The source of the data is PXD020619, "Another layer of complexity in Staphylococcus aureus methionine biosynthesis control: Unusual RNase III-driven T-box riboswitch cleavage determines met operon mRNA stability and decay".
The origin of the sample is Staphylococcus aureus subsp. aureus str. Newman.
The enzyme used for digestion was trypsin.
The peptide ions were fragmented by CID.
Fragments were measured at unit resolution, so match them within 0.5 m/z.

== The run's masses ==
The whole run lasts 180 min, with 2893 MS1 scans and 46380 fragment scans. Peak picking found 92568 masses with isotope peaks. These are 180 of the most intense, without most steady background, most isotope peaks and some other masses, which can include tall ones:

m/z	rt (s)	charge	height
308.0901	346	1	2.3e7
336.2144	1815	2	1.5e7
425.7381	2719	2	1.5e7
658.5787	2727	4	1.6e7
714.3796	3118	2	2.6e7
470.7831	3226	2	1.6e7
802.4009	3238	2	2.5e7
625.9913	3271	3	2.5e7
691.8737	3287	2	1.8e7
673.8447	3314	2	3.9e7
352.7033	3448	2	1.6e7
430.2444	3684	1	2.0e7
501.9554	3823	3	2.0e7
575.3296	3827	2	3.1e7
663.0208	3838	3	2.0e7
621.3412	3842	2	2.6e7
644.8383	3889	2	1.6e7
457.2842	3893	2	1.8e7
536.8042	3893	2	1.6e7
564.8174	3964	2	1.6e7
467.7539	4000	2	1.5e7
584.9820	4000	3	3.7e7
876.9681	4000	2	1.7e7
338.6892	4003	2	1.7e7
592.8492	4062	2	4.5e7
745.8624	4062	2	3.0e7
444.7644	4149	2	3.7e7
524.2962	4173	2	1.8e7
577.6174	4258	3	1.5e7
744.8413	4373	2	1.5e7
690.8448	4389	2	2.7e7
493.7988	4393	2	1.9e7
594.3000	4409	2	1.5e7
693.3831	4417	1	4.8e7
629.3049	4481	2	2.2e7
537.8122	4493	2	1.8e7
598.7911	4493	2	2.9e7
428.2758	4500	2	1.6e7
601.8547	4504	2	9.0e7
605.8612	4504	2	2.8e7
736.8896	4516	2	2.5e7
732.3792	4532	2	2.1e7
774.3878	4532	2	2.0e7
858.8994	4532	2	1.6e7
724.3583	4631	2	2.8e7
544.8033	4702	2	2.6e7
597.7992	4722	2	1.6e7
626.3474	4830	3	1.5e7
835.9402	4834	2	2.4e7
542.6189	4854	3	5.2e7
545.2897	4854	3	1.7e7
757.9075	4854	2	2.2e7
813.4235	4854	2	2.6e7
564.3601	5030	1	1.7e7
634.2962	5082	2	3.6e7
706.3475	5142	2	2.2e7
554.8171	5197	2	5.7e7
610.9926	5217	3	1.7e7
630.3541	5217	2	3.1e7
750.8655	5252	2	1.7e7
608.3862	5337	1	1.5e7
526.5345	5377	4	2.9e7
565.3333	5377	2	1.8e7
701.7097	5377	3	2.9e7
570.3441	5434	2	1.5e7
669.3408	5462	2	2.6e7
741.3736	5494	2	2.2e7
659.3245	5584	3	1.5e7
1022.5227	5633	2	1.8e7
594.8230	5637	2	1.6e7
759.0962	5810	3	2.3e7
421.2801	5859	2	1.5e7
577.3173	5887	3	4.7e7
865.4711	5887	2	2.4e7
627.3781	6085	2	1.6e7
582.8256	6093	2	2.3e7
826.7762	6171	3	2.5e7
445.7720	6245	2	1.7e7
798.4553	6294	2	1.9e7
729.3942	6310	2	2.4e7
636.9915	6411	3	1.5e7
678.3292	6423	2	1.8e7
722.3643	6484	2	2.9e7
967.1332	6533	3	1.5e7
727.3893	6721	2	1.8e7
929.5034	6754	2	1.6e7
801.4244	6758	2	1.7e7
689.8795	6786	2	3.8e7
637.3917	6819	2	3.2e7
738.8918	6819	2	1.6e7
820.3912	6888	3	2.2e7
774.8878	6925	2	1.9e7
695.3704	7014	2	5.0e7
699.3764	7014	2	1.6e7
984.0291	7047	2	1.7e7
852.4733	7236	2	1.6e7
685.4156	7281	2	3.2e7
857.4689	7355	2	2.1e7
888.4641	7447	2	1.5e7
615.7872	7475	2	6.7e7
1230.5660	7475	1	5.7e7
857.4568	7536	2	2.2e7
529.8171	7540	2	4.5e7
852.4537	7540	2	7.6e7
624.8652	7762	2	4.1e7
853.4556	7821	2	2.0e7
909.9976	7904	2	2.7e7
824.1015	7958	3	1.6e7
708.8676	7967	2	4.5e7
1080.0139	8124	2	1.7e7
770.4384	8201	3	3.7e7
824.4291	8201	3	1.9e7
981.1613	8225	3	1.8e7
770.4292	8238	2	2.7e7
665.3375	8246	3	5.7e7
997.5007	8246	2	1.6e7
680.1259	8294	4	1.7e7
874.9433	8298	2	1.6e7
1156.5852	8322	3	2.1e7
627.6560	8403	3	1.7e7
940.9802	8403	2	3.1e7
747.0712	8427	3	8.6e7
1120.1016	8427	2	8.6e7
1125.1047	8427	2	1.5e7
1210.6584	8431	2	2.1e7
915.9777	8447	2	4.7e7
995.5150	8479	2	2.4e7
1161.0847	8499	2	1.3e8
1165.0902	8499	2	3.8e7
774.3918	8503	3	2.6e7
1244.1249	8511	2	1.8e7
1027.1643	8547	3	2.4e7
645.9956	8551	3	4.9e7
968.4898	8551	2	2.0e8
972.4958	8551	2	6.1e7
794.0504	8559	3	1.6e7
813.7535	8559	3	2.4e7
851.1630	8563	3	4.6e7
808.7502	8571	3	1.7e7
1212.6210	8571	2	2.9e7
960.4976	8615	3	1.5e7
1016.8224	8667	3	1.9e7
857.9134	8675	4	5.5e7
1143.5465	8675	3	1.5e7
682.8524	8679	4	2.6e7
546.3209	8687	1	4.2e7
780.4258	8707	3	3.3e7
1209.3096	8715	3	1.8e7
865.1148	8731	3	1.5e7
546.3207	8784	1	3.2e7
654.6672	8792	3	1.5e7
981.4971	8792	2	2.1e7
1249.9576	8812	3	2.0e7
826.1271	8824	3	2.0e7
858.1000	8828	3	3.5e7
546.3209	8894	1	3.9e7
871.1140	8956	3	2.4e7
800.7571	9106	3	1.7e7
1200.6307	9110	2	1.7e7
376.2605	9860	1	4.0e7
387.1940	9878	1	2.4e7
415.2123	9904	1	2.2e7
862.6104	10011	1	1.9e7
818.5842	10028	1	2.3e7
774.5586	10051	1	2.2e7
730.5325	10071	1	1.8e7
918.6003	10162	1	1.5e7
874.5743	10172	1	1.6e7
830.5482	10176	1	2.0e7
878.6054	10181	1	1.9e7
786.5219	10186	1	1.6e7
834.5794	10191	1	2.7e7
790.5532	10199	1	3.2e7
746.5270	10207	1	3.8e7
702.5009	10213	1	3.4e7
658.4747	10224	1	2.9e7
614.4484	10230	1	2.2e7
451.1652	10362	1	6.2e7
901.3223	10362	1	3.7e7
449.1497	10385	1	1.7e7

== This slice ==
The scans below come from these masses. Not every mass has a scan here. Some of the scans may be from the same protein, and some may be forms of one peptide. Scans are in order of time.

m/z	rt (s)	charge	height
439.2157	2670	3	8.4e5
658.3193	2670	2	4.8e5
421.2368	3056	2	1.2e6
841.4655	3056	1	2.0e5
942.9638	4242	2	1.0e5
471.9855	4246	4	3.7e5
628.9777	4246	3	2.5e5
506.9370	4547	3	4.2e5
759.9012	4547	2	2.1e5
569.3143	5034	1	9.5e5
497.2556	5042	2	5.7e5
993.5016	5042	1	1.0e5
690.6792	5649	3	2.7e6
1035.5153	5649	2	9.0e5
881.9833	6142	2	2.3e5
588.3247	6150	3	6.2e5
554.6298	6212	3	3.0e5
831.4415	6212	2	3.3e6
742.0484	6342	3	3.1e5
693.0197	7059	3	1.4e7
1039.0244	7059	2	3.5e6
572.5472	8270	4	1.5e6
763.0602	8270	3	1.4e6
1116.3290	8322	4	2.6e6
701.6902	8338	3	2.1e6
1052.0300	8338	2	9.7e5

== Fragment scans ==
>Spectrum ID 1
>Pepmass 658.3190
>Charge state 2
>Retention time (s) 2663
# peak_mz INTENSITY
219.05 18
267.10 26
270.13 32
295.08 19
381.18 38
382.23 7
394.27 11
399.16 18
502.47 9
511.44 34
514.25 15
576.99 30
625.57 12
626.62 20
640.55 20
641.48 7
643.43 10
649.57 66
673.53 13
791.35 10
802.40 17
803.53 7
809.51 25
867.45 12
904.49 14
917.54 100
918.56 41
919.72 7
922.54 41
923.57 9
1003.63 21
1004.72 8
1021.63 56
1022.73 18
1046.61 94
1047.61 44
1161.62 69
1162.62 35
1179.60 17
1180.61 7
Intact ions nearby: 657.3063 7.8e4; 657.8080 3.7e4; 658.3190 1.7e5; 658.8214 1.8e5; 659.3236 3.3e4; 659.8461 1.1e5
Putative peptide: YMVIR[Label:13C(6)15N(4)]EDEDK[Label:13C(6)15N(2)], probability 99%
Source protein: Small ribosomal subunit protein bS6 (rpsF, A6QE47)
Assigned peaks: a_2 (267.10) | y_2 (270.13) | b_2 (295.08) | b_3 (394.27) | y_3 (399.16) | y_8-H2O++ (502.47) | y_8++ (511.44) | y_4 (514.25) | y_9++ (576.99) | y_5 (643.43) | parent-H2O++ (649.57) | b_5 (673.53) | y_6-H2O (791.35) | b_6 (802.40) | b_6 13C (803.53) | y_6 (809.51) | y_7-H2O (904.49) | b_7 (917.54) | b_7 13C (918.56) | y_7 (922.54) | y_7 13C (923.57) | y_8-H2O (1003.63) | y_8-H2O 13C (1004.72) | y_8 (1021.63) | y_8 13C (1022.73) | b_8 (1046.61) | b_8 13C (1047.61) | b_9 (1161.62) | b_9 13C (1162.62)

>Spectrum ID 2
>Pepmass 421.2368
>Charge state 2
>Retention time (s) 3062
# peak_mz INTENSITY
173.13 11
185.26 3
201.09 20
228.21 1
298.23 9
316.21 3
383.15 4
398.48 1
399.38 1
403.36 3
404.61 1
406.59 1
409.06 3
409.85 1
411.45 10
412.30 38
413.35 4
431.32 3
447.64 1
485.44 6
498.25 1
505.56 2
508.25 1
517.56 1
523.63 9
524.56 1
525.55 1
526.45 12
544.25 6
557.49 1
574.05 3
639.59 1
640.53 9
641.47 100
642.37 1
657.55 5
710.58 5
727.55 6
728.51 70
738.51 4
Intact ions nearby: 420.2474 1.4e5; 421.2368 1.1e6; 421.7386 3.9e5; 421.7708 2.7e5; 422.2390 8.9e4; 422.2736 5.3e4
Putative peptide: ISDDIIR[Label:13C(6)15N(4)], probability 99%
Source protein: Small ribosomal subunit protein bS6 (rpsF, A6QE47)
Assigned peaks: a_2 (173.13) | y_1 (185.26) | b_2 (201.09) | b_3-H2O or y_2 (298.23) | b_3 (316.21) | a_4 (403.36) | y_3 (411.45) | parent-H2O++ (412.30) | b_4 (431.32) | y_4 (526.45) | b_5 (544.25) | y_5 (641.47) | y_5 13C (642.37) | b_6 (657.55) | y_6-H2O (710.58) | y_6 (728.51)

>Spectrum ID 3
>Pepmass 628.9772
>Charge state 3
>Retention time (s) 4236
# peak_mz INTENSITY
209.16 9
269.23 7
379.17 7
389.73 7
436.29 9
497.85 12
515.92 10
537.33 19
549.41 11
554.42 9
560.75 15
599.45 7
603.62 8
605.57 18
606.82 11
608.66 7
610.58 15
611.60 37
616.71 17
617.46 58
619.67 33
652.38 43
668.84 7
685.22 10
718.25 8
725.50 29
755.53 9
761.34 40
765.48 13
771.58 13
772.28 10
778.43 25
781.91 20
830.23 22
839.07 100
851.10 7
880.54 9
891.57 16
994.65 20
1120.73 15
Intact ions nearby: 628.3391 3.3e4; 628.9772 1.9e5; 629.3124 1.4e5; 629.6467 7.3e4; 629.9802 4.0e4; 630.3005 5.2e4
Putative peptide: AHNIINDINDIDGTGHR[Label:13C(6)15N(4)], probability 99%
Source protein: Acetate kinase (ackA, A6QHP5)
Assigned peaks: b_2 (209.16) | y_5++ (269.23) | y_3 (379.17) | b_7++ (389.73) | b_4 (436.29) | y_9++ (497.85) | y_5 (537.33) | b_5 (549.41) | y_10++ (554.42) | b_10++ (560.75) | y_16+++ (605.57) | y_11++ (611.60) | b_11++ (617.46) | y_6 (652.38) | y_12++ (668.84) | y_13++ (725.50) | y_7 (765.48) | b_7 (778.43) | y_14++ (781.91) | y_15-H2O++ (830.23) | y_15++ (839.07) | b_16++ (851.10) | y_8 (880.54) | b_8 (891.57) | y_9 (994.65) | b_10 (1120.73)

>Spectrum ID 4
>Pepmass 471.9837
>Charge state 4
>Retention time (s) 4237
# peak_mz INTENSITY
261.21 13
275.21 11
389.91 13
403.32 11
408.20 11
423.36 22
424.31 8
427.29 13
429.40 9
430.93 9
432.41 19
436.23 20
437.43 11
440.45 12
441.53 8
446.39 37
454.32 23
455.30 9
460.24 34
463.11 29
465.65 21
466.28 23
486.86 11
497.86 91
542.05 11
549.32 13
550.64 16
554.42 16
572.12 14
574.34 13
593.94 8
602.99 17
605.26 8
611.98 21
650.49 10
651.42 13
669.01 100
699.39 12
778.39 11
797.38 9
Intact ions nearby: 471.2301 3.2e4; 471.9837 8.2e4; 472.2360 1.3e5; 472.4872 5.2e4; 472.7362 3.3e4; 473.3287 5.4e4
The same neutral mass as scan 3, in a different charge state and at about the same time. Shared peaks include scan 3's b_4, b_5, b_7, b_7++, y_9++, y_10++, y_11++ and y_12++.
Putative peptide: AHNIINDINDIDGTGHR[Label:13C(6)15N(4)], probability 80%
Source protein: Acetate kinase (ackA, A6QHP5), if the peptide is right
Assigned peaks: b_5++ (275.21) | b_7++ (389.91) | b_4 (436.23) | b_8++ or y_12+++ (446.39) | y_9++ (497.86) | b_5 (549.32) | y_10++ (554.42) | y_11++ (611.98) | y_12++ (669.01) | b_7 (778.39)

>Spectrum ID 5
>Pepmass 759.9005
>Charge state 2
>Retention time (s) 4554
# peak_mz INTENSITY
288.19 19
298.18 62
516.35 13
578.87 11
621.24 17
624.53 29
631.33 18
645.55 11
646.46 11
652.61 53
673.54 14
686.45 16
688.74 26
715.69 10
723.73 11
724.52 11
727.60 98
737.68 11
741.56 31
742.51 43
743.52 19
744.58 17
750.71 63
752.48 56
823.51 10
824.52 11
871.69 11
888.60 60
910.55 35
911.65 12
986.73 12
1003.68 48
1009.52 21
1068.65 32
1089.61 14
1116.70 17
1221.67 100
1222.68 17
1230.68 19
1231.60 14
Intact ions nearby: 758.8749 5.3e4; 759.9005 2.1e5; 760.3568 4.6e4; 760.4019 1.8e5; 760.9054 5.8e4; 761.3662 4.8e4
Putative peptide: AAEMLDK[Label:13C(6)15N(2)]PIEDLR[Label:13C(6)15N(4)], probability 99%
Source protein: Acetate kinase (ackA, A6QHP5)
Assigned peaks: y_2 (298.18) | b_5 (516.35) | y_10++ (624.53) | b_6 (631.33) | y_12++ (724.52) | parent-H2O++ (750.71) | y_6 (752.48) | y_7 (888.60) | y_8 (1003.68) | b_10-NH3 (1089.61) | y_9 (1116.70) | b_11 (1221.67) | b_11 13C (1222.68) | y_10-NH3 (1230.68) | y_10-NH3 13C (1231.60)

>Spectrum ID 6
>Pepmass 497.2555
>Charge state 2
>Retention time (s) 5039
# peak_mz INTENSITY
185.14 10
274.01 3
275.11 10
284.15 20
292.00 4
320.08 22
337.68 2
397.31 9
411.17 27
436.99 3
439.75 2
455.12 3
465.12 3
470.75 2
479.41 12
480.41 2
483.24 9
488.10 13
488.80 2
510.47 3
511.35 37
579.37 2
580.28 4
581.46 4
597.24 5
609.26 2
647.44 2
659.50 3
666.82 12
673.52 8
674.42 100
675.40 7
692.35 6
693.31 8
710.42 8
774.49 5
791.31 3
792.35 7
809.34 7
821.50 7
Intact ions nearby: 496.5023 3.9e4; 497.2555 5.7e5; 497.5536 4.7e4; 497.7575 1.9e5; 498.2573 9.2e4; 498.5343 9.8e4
Putative peptide: DGFYNIVR[Label:13C(6)15N(4)], probability 99%
Source protein: Small ribosomal subunit protein bS6 (rpsF, A6QE47)
Assigned peaks: y_1 (185.14) | y_2 (284.15) | b_3 (320.08) | y_5++ (337.68) | y_3 (397.31) | y_6++ (411.17) | y_7++ (439.75) | b_4-H2O (465.12) | b_4 (483.24) | parent-H2O++ (488.10) | y_4 (511.35) | b_5-H2O (579.37) | b_5-NH3 (580.28) | b_5 (597.24) | y_5 (674.42) | y_5 13C (675.40) | b_6-H2O (692.35) | b_6-NH3 (693.31) | b_6 (710.42) | b_7-H2O (791.31) | b_7-NH3 (792.35) | b_7 (809.34) | y_6 (821.50)

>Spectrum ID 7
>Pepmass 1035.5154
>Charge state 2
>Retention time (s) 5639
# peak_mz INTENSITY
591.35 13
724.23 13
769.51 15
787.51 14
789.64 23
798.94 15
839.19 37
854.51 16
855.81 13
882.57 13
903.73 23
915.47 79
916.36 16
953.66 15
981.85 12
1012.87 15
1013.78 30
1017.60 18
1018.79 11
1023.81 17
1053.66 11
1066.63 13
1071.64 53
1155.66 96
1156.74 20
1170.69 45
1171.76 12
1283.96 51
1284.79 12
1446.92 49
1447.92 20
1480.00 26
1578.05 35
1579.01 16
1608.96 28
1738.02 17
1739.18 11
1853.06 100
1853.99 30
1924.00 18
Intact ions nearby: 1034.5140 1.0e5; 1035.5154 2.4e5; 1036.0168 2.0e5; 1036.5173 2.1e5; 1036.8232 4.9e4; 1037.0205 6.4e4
Putative peptide: TYEVMYIVRPNIEEDAK, probability 99%
Source protein: Small ribosomal subunit protein bS6 (rpsF, A6QE47)
Assigned peaks: y_5 (591.35) | y_12++ (724.23) | b_6-H2O (769.51) | b_6 (787.51) | y_13++ (789.64) | y_14++ (839.19) | b_7-H2O (882.57) | y_15++ (903.73) | y_8 (915.47) | y_8 13C (916.36) | y_9-H2O (1053.66) | y_9 (1071.64) | b_9 (1155.66) | b_9 13C (1156.74) | y_10 (1170.69) | y_10 13C (1171.76) | y_11 (1283.96) | y_11 13C (1284.79) | y_12 (1446.92) | y_12 13C (1447.92) | b_12 (1480.00) | y_13 (1578.05) | y_13 13C (1579.01) | b_13 (1608.96) | b_14 (1738.02) | b_14 13C (1739.18) | b_15 (1853.06) | b_15 13C (1853.99) | b_16 (1924.00)

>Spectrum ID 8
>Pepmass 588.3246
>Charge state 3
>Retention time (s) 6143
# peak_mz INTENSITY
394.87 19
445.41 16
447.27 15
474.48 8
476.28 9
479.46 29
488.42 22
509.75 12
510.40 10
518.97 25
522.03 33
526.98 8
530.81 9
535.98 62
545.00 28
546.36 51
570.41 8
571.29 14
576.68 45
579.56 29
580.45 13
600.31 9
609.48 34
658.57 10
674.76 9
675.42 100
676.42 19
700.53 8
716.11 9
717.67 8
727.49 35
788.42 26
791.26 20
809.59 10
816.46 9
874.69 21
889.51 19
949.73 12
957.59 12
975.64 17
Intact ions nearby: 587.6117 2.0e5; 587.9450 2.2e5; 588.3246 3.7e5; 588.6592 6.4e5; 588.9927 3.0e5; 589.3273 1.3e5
Putative peptide: IGLKDSIFTIEVNGEK, probability 99%
Source protein: Acetate kinase (ackA, A6QHP5)
Assigned peaks: y_7++ (394.87) | y_8++ (445.41) | y_4 (447.27) | b_9-H2O++ (479.46) | b_9++ (488.42) | y_9++ (518.97) | b_10-H2O++ (535.98) | b_10++ (545.00) | y_5 (546.36) | b_11++ (609.48) | y_6 (675.42) | b_13++ (716.11) | b_7 (727.49) | y_7 (788.42) | b_8 (874.69) | y_8 (889.51) | b_9-H2O (957.59) | b_9 (975.64)

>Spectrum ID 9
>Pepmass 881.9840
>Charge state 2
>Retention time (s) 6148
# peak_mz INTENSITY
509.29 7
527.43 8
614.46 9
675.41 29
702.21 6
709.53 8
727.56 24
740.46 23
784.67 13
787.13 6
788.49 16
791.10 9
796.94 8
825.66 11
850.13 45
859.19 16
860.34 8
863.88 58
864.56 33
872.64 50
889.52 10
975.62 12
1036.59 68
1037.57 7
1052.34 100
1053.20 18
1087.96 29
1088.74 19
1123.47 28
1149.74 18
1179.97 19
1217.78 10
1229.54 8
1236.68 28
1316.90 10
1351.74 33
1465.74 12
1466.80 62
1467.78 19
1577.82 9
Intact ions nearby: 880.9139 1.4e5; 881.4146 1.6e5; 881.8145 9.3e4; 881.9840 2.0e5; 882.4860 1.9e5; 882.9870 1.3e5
The same neutral mass as scan 8, in a different charge state and at about the same time. Shared peaks include that scan's b_7, b_9, y_6, y_7 and y_8.
Putative peptide: IGLKDSIFTIEVNGEK, probability 99%
Source protein: Acetate kinase (ackA, A6QHP5)
Assigned peaks: b_5-H2O (509.29) | b_5 (527.43) | b_6 (614.46) | y_6 (675.41) | b_7-H2O (709.53) | b_7 (727.56) | y_13++ (740.46) | y_7 (788.49) | y_14++ (796.94) | y_15++ (825.66) | parent-H2O++ (872.64) | y_8 (889.52) | b_9 (975.62) | y_9 (1036.59) | y_9 13C (1037.57) | b_10 (1088.74) | y_10 (1149.74) | b_11 (1217.78) | y_11 (1236.68) | b_12 (1316.90) | y_12 (1351.74)

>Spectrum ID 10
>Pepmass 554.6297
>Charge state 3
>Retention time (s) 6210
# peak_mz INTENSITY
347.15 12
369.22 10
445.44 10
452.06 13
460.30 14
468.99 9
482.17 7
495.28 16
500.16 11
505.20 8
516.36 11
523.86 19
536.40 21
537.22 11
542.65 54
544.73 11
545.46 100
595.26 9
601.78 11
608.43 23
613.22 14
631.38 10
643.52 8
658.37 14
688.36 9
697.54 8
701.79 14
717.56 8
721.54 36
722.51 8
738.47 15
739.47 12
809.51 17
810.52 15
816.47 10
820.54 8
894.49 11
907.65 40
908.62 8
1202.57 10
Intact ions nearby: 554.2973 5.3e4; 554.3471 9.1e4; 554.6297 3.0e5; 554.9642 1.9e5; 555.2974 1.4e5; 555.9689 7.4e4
Putative peptide: FNGILATEGAEVLEAK, probability 90%
Source protein: Small ribosomal subunit protein bS6 (rpsF, A6QE47)
Assigned peaks: y_3 (347.15) | b_9++ (452.06) | y_4 (460.30) | y_10++ (523.86) | b_5 (545.46) | b_12++ (601.78) | b_13++ (658.37) | y_6 (688.36) | b_7 (717.56) | y_8 (816.47) | b_12 (1202.57)

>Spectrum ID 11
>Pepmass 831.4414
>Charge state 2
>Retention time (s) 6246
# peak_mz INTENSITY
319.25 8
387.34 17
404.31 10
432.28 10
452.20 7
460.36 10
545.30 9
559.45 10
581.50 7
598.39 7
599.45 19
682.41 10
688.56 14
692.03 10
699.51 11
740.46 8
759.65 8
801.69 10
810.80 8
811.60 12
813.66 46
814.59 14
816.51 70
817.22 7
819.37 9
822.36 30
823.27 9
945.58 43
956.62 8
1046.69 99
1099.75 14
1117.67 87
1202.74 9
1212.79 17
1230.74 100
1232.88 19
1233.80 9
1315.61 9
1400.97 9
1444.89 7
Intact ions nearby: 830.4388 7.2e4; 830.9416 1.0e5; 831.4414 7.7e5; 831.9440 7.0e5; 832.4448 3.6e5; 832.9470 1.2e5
Same neutral mass as scan 10, in a different charge state. Recurring here: that scan's b_5, b_12, y_4, y_6 and y_8.
Putative peptide: FNGILATEGAEVLEAK, probability 99%
Source protein: Small ribosomal subunit protein bS6 (rpsF, A6QE47)
Assigned peaks: b_3 (319.25) | a_4 (404.31) | b_4 (432.28) | y_4 (460.36) | b_5 (545.30) | y_5 (559.45) | b_6-H2O (598.39) | b_6-NH3 (599.45) | y_6 (688.56) | y_14-H2O++ (692.03) | b_7-H2O (699.51) | y_7 (759.65) | y_8 (816.51) | parent-H2O++ (822.36) | y_9 (945.58) | b_10-H2O (956.62) | y_10 (1046.69) | y_11 (1117.67) | b_12 (1202.74) | y_12-H2O (1212.79) | y_12 (1230.74) | y_14 (1400.97) | b_14 (1444.89)

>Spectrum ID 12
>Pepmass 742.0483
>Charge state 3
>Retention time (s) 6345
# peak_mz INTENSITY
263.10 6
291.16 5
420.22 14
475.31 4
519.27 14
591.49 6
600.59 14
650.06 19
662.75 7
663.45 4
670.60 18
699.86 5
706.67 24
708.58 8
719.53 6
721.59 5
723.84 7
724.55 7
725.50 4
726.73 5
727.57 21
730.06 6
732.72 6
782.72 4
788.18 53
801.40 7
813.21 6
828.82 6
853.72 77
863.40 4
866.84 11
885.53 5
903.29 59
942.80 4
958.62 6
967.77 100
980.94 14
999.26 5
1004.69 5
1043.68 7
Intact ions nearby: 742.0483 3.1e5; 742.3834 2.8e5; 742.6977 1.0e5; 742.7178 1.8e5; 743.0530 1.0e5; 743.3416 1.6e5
Putative peptide: [Delta:H(2)C(2)]-TYEVMYIVRPNIEEDAKK, probability 35%
Source protein: Small ribosomal subunit protein bS6 (rpsF, A6QE47), if the peptide is right
Assigned peaks: a_2 (263.10) | b_2 (291.16) | b_3 (420.22) | b_4 (519.27) | y_10++ (600.59) | y_11++ (650.06) | y_12++ (706.67) | y_6 (719.53) | y_13++ (788.18) | b_6 (813.21) | y_14++ (853.72) | y_15++ (903.29) | y_16++ (967.77) | y_9 (1043.68)

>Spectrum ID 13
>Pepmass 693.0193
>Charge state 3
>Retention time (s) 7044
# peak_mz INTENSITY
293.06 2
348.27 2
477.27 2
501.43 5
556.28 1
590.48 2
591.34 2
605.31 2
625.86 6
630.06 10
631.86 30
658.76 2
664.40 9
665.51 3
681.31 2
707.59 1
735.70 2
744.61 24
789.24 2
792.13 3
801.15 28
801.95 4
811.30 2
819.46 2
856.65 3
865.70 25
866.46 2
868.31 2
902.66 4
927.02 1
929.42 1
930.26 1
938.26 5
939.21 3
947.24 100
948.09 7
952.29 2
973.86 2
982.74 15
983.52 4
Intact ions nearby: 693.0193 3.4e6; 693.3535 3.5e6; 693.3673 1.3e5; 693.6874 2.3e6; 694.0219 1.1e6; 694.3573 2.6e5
Putative peptide: LAYEINDFKDGFYNIVR, probability 99%
Source protein: Small ribosomal subunit protein bS6 (rpsF, A6QE47)
Assigned peaks: b_4 (477.27) | y_4 (501.43) | b_5 (590.48) | y_10++ (630.06) | y_15+++ (631.86) | y_5 (664.40) | y_5 13C (665.51) | y_12++ (744.61) | b_13++ (789.24) | y_13-H2O++ (792.13) | y_13++ (801.15) | y_14-H2O++ (856.65) | y_14++ (865.70) | y_7 (868.31) | b_15++ (902.66) | y_15++ (947.24) | y_16++ (982.74)

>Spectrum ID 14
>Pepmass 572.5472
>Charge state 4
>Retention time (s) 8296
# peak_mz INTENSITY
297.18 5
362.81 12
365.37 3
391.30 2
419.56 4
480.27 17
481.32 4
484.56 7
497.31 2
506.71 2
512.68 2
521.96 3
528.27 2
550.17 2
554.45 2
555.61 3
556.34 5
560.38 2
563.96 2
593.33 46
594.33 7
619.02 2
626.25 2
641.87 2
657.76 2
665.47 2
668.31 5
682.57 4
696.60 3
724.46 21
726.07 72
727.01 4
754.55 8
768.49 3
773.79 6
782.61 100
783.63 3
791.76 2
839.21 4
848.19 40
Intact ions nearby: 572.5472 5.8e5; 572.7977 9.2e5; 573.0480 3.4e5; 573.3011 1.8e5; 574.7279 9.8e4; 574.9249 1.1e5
Putative peptide: TVQDIKDHVEAVDIMLDAFK, probability 99%
Source protein: Acetate kinase (ackA, A6QHP5)
Assigned peaks: y_6++ (362.81) | y_3 (365.37) | y_4 (480.27) | y_4 13C (481.32) | y_5 (593.33) | y_5 13C (594.33) | b_11++ (619.02) | y_6 (724.46) | b_13++ (726.07) | b_14++ (782.61) | b_15++ (848.19)

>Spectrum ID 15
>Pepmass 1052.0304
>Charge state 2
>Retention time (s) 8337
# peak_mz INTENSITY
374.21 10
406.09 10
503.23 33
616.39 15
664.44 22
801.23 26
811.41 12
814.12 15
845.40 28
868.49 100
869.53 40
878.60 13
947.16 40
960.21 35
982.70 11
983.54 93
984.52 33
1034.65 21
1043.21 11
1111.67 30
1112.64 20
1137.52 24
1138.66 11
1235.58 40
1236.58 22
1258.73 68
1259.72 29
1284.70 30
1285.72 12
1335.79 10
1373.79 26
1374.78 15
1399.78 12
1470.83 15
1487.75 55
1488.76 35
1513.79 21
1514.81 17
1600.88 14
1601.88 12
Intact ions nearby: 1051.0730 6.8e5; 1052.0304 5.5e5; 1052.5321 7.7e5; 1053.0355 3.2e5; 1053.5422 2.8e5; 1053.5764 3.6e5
Against scan 13, the neutral mass is about 26.01 Da heavier. Shared peaks include scan 13's y_5, y_7, y_13++, y_15++ and y_16++. Shifted by that mass: that scan's b_4 to 503.23, b_5 to 616.39.
Putative peptide: [Delta:H(2)C(2)]-LAYEINDFKDGFYNIVR, probability 90%
Source protein: Small ribosomal subunit protein bS6 (rpsF, A6QE47)
Assigned peaks: b_3 (374.21) | b_4 (503.23) | b_5 (616.39) | y_5 (664.44) | y_13++ (801.23) | y_6 (811.41) | b_7 (845.40) | y_7 (868.49) | y_7 13C (869.53) | y_15++ (947.16) | y_16++ (982.70) | y_8 (983.54) | y_8 13C (984.52) | parent-H2O++ (1043.21) | y_9 (1111.67) | y_9 13C (1112.64) | b_10 (1235.58) | b_10 13C (1236.58) | y_10 (1258.73) | y_10 13C (1259.72) | y_11 (1373.79) | y_11 13C (1374.78) | y_12-NH3 (1470.83) | y_12 (1487.75) | y_12 13C (1488.76) | y_13 (1600.88) | y_13 13C (1601.88)

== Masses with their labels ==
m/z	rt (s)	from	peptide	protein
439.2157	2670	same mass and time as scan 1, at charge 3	YMVIR[Label:13C(6)15N(4)]EDEDK[Label:13C(6)15N(2)]	rpsF
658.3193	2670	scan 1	YMVIR[Label:13C(6)15N(4)]EDEDK[Label:13C(6)15N(2)]	rpsF
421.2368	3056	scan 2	ISDDIIR[Label:13C(6)15N(4)]	rpsF
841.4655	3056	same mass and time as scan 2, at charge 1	ISDDIIR[Label:13C(6)15N(4)]	rpsF
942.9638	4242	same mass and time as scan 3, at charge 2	AHNIINDINDIDGTGHR[Label:13C(6)15N(4)]	ackA
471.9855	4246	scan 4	AHNIINDINDIDGTGHR[Label:13C(6)15N(4)] (uncertain)	ackA, if the peptide is right
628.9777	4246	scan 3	AHNIINDINDIDGTGHR[Label:13C(6)15N(4)]	ackA
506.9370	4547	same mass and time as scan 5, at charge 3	AAEMLDK[Label:13C(6)15N(2)]PIEDLR[Label:13C(6)15N(4)]	ackA
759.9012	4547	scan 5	AAEMLDK[Label:13C(6)15N(2)]PIEDLR[Label:13C(6)15N(4)]	ackA
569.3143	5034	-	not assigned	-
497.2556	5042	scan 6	DGFYNIVR[Label:13C(6)15N(4)]	rpsF
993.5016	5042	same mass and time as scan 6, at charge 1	DGFYNIVR[Label:13C(6)15N(4)]	rpsF
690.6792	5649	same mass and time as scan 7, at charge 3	TYEVMYIVRPNIEEDAK	rpsF
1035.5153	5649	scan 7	TYEVMYIVRPNIEEDAK	rpsF
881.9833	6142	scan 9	IGLKDSIFTIEVNGEK	ackA
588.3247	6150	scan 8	IGLKDSIFTIEVNGEK	ackA
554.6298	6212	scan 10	FNGILATEGAEVLEAK	rpsF
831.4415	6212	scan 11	FNGILATEGAEVLEAK	rpsF
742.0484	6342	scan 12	[Delta:H(2)C(2)]-TYEVMYIVRPNIEEDAKK (only a guess)	rpsF, if the peptide is right
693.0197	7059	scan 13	LAYEINDFKDGFYNIVR	rpsF
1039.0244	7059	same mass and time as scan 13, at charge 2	LAYEINDFKDGFYNIVR	rpsF
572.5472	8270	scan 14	TVQDIKDHVEAVDIMLDAFK	ackA
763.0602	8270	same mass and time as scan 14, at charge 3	TVQDIKDHVEAVDIMLDAFK	ackA
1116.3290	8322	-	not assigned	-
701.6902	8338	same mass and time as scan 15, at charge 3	[Delta:H(2)C(2)]-LAYEINDFKDGFYNIVR	rpsF
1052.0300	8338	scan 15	[Delta:H(2)C(2)]-LAYEINDFKDGFYNIVR	rpsF

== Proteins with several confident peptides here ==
- Scans 1, 2, 6, 7, 10, 11, 13 and 15: 6 peptides of Small ribosomal subunit protein bS6 (rpsF, A6QE47). These scans cover residues 3-19, 26-41, 48-64 and 82-98 of its 98 residues. Scan 12 may belong here too.
- Scans 3, 5, 8, 9 and 14: 4 peptides of Acetate kinase (ackA, A6QHP5). These scans cover residues 36-51, 54-90 and 190-202 of its 400 residues. Scan 4 may belong here too.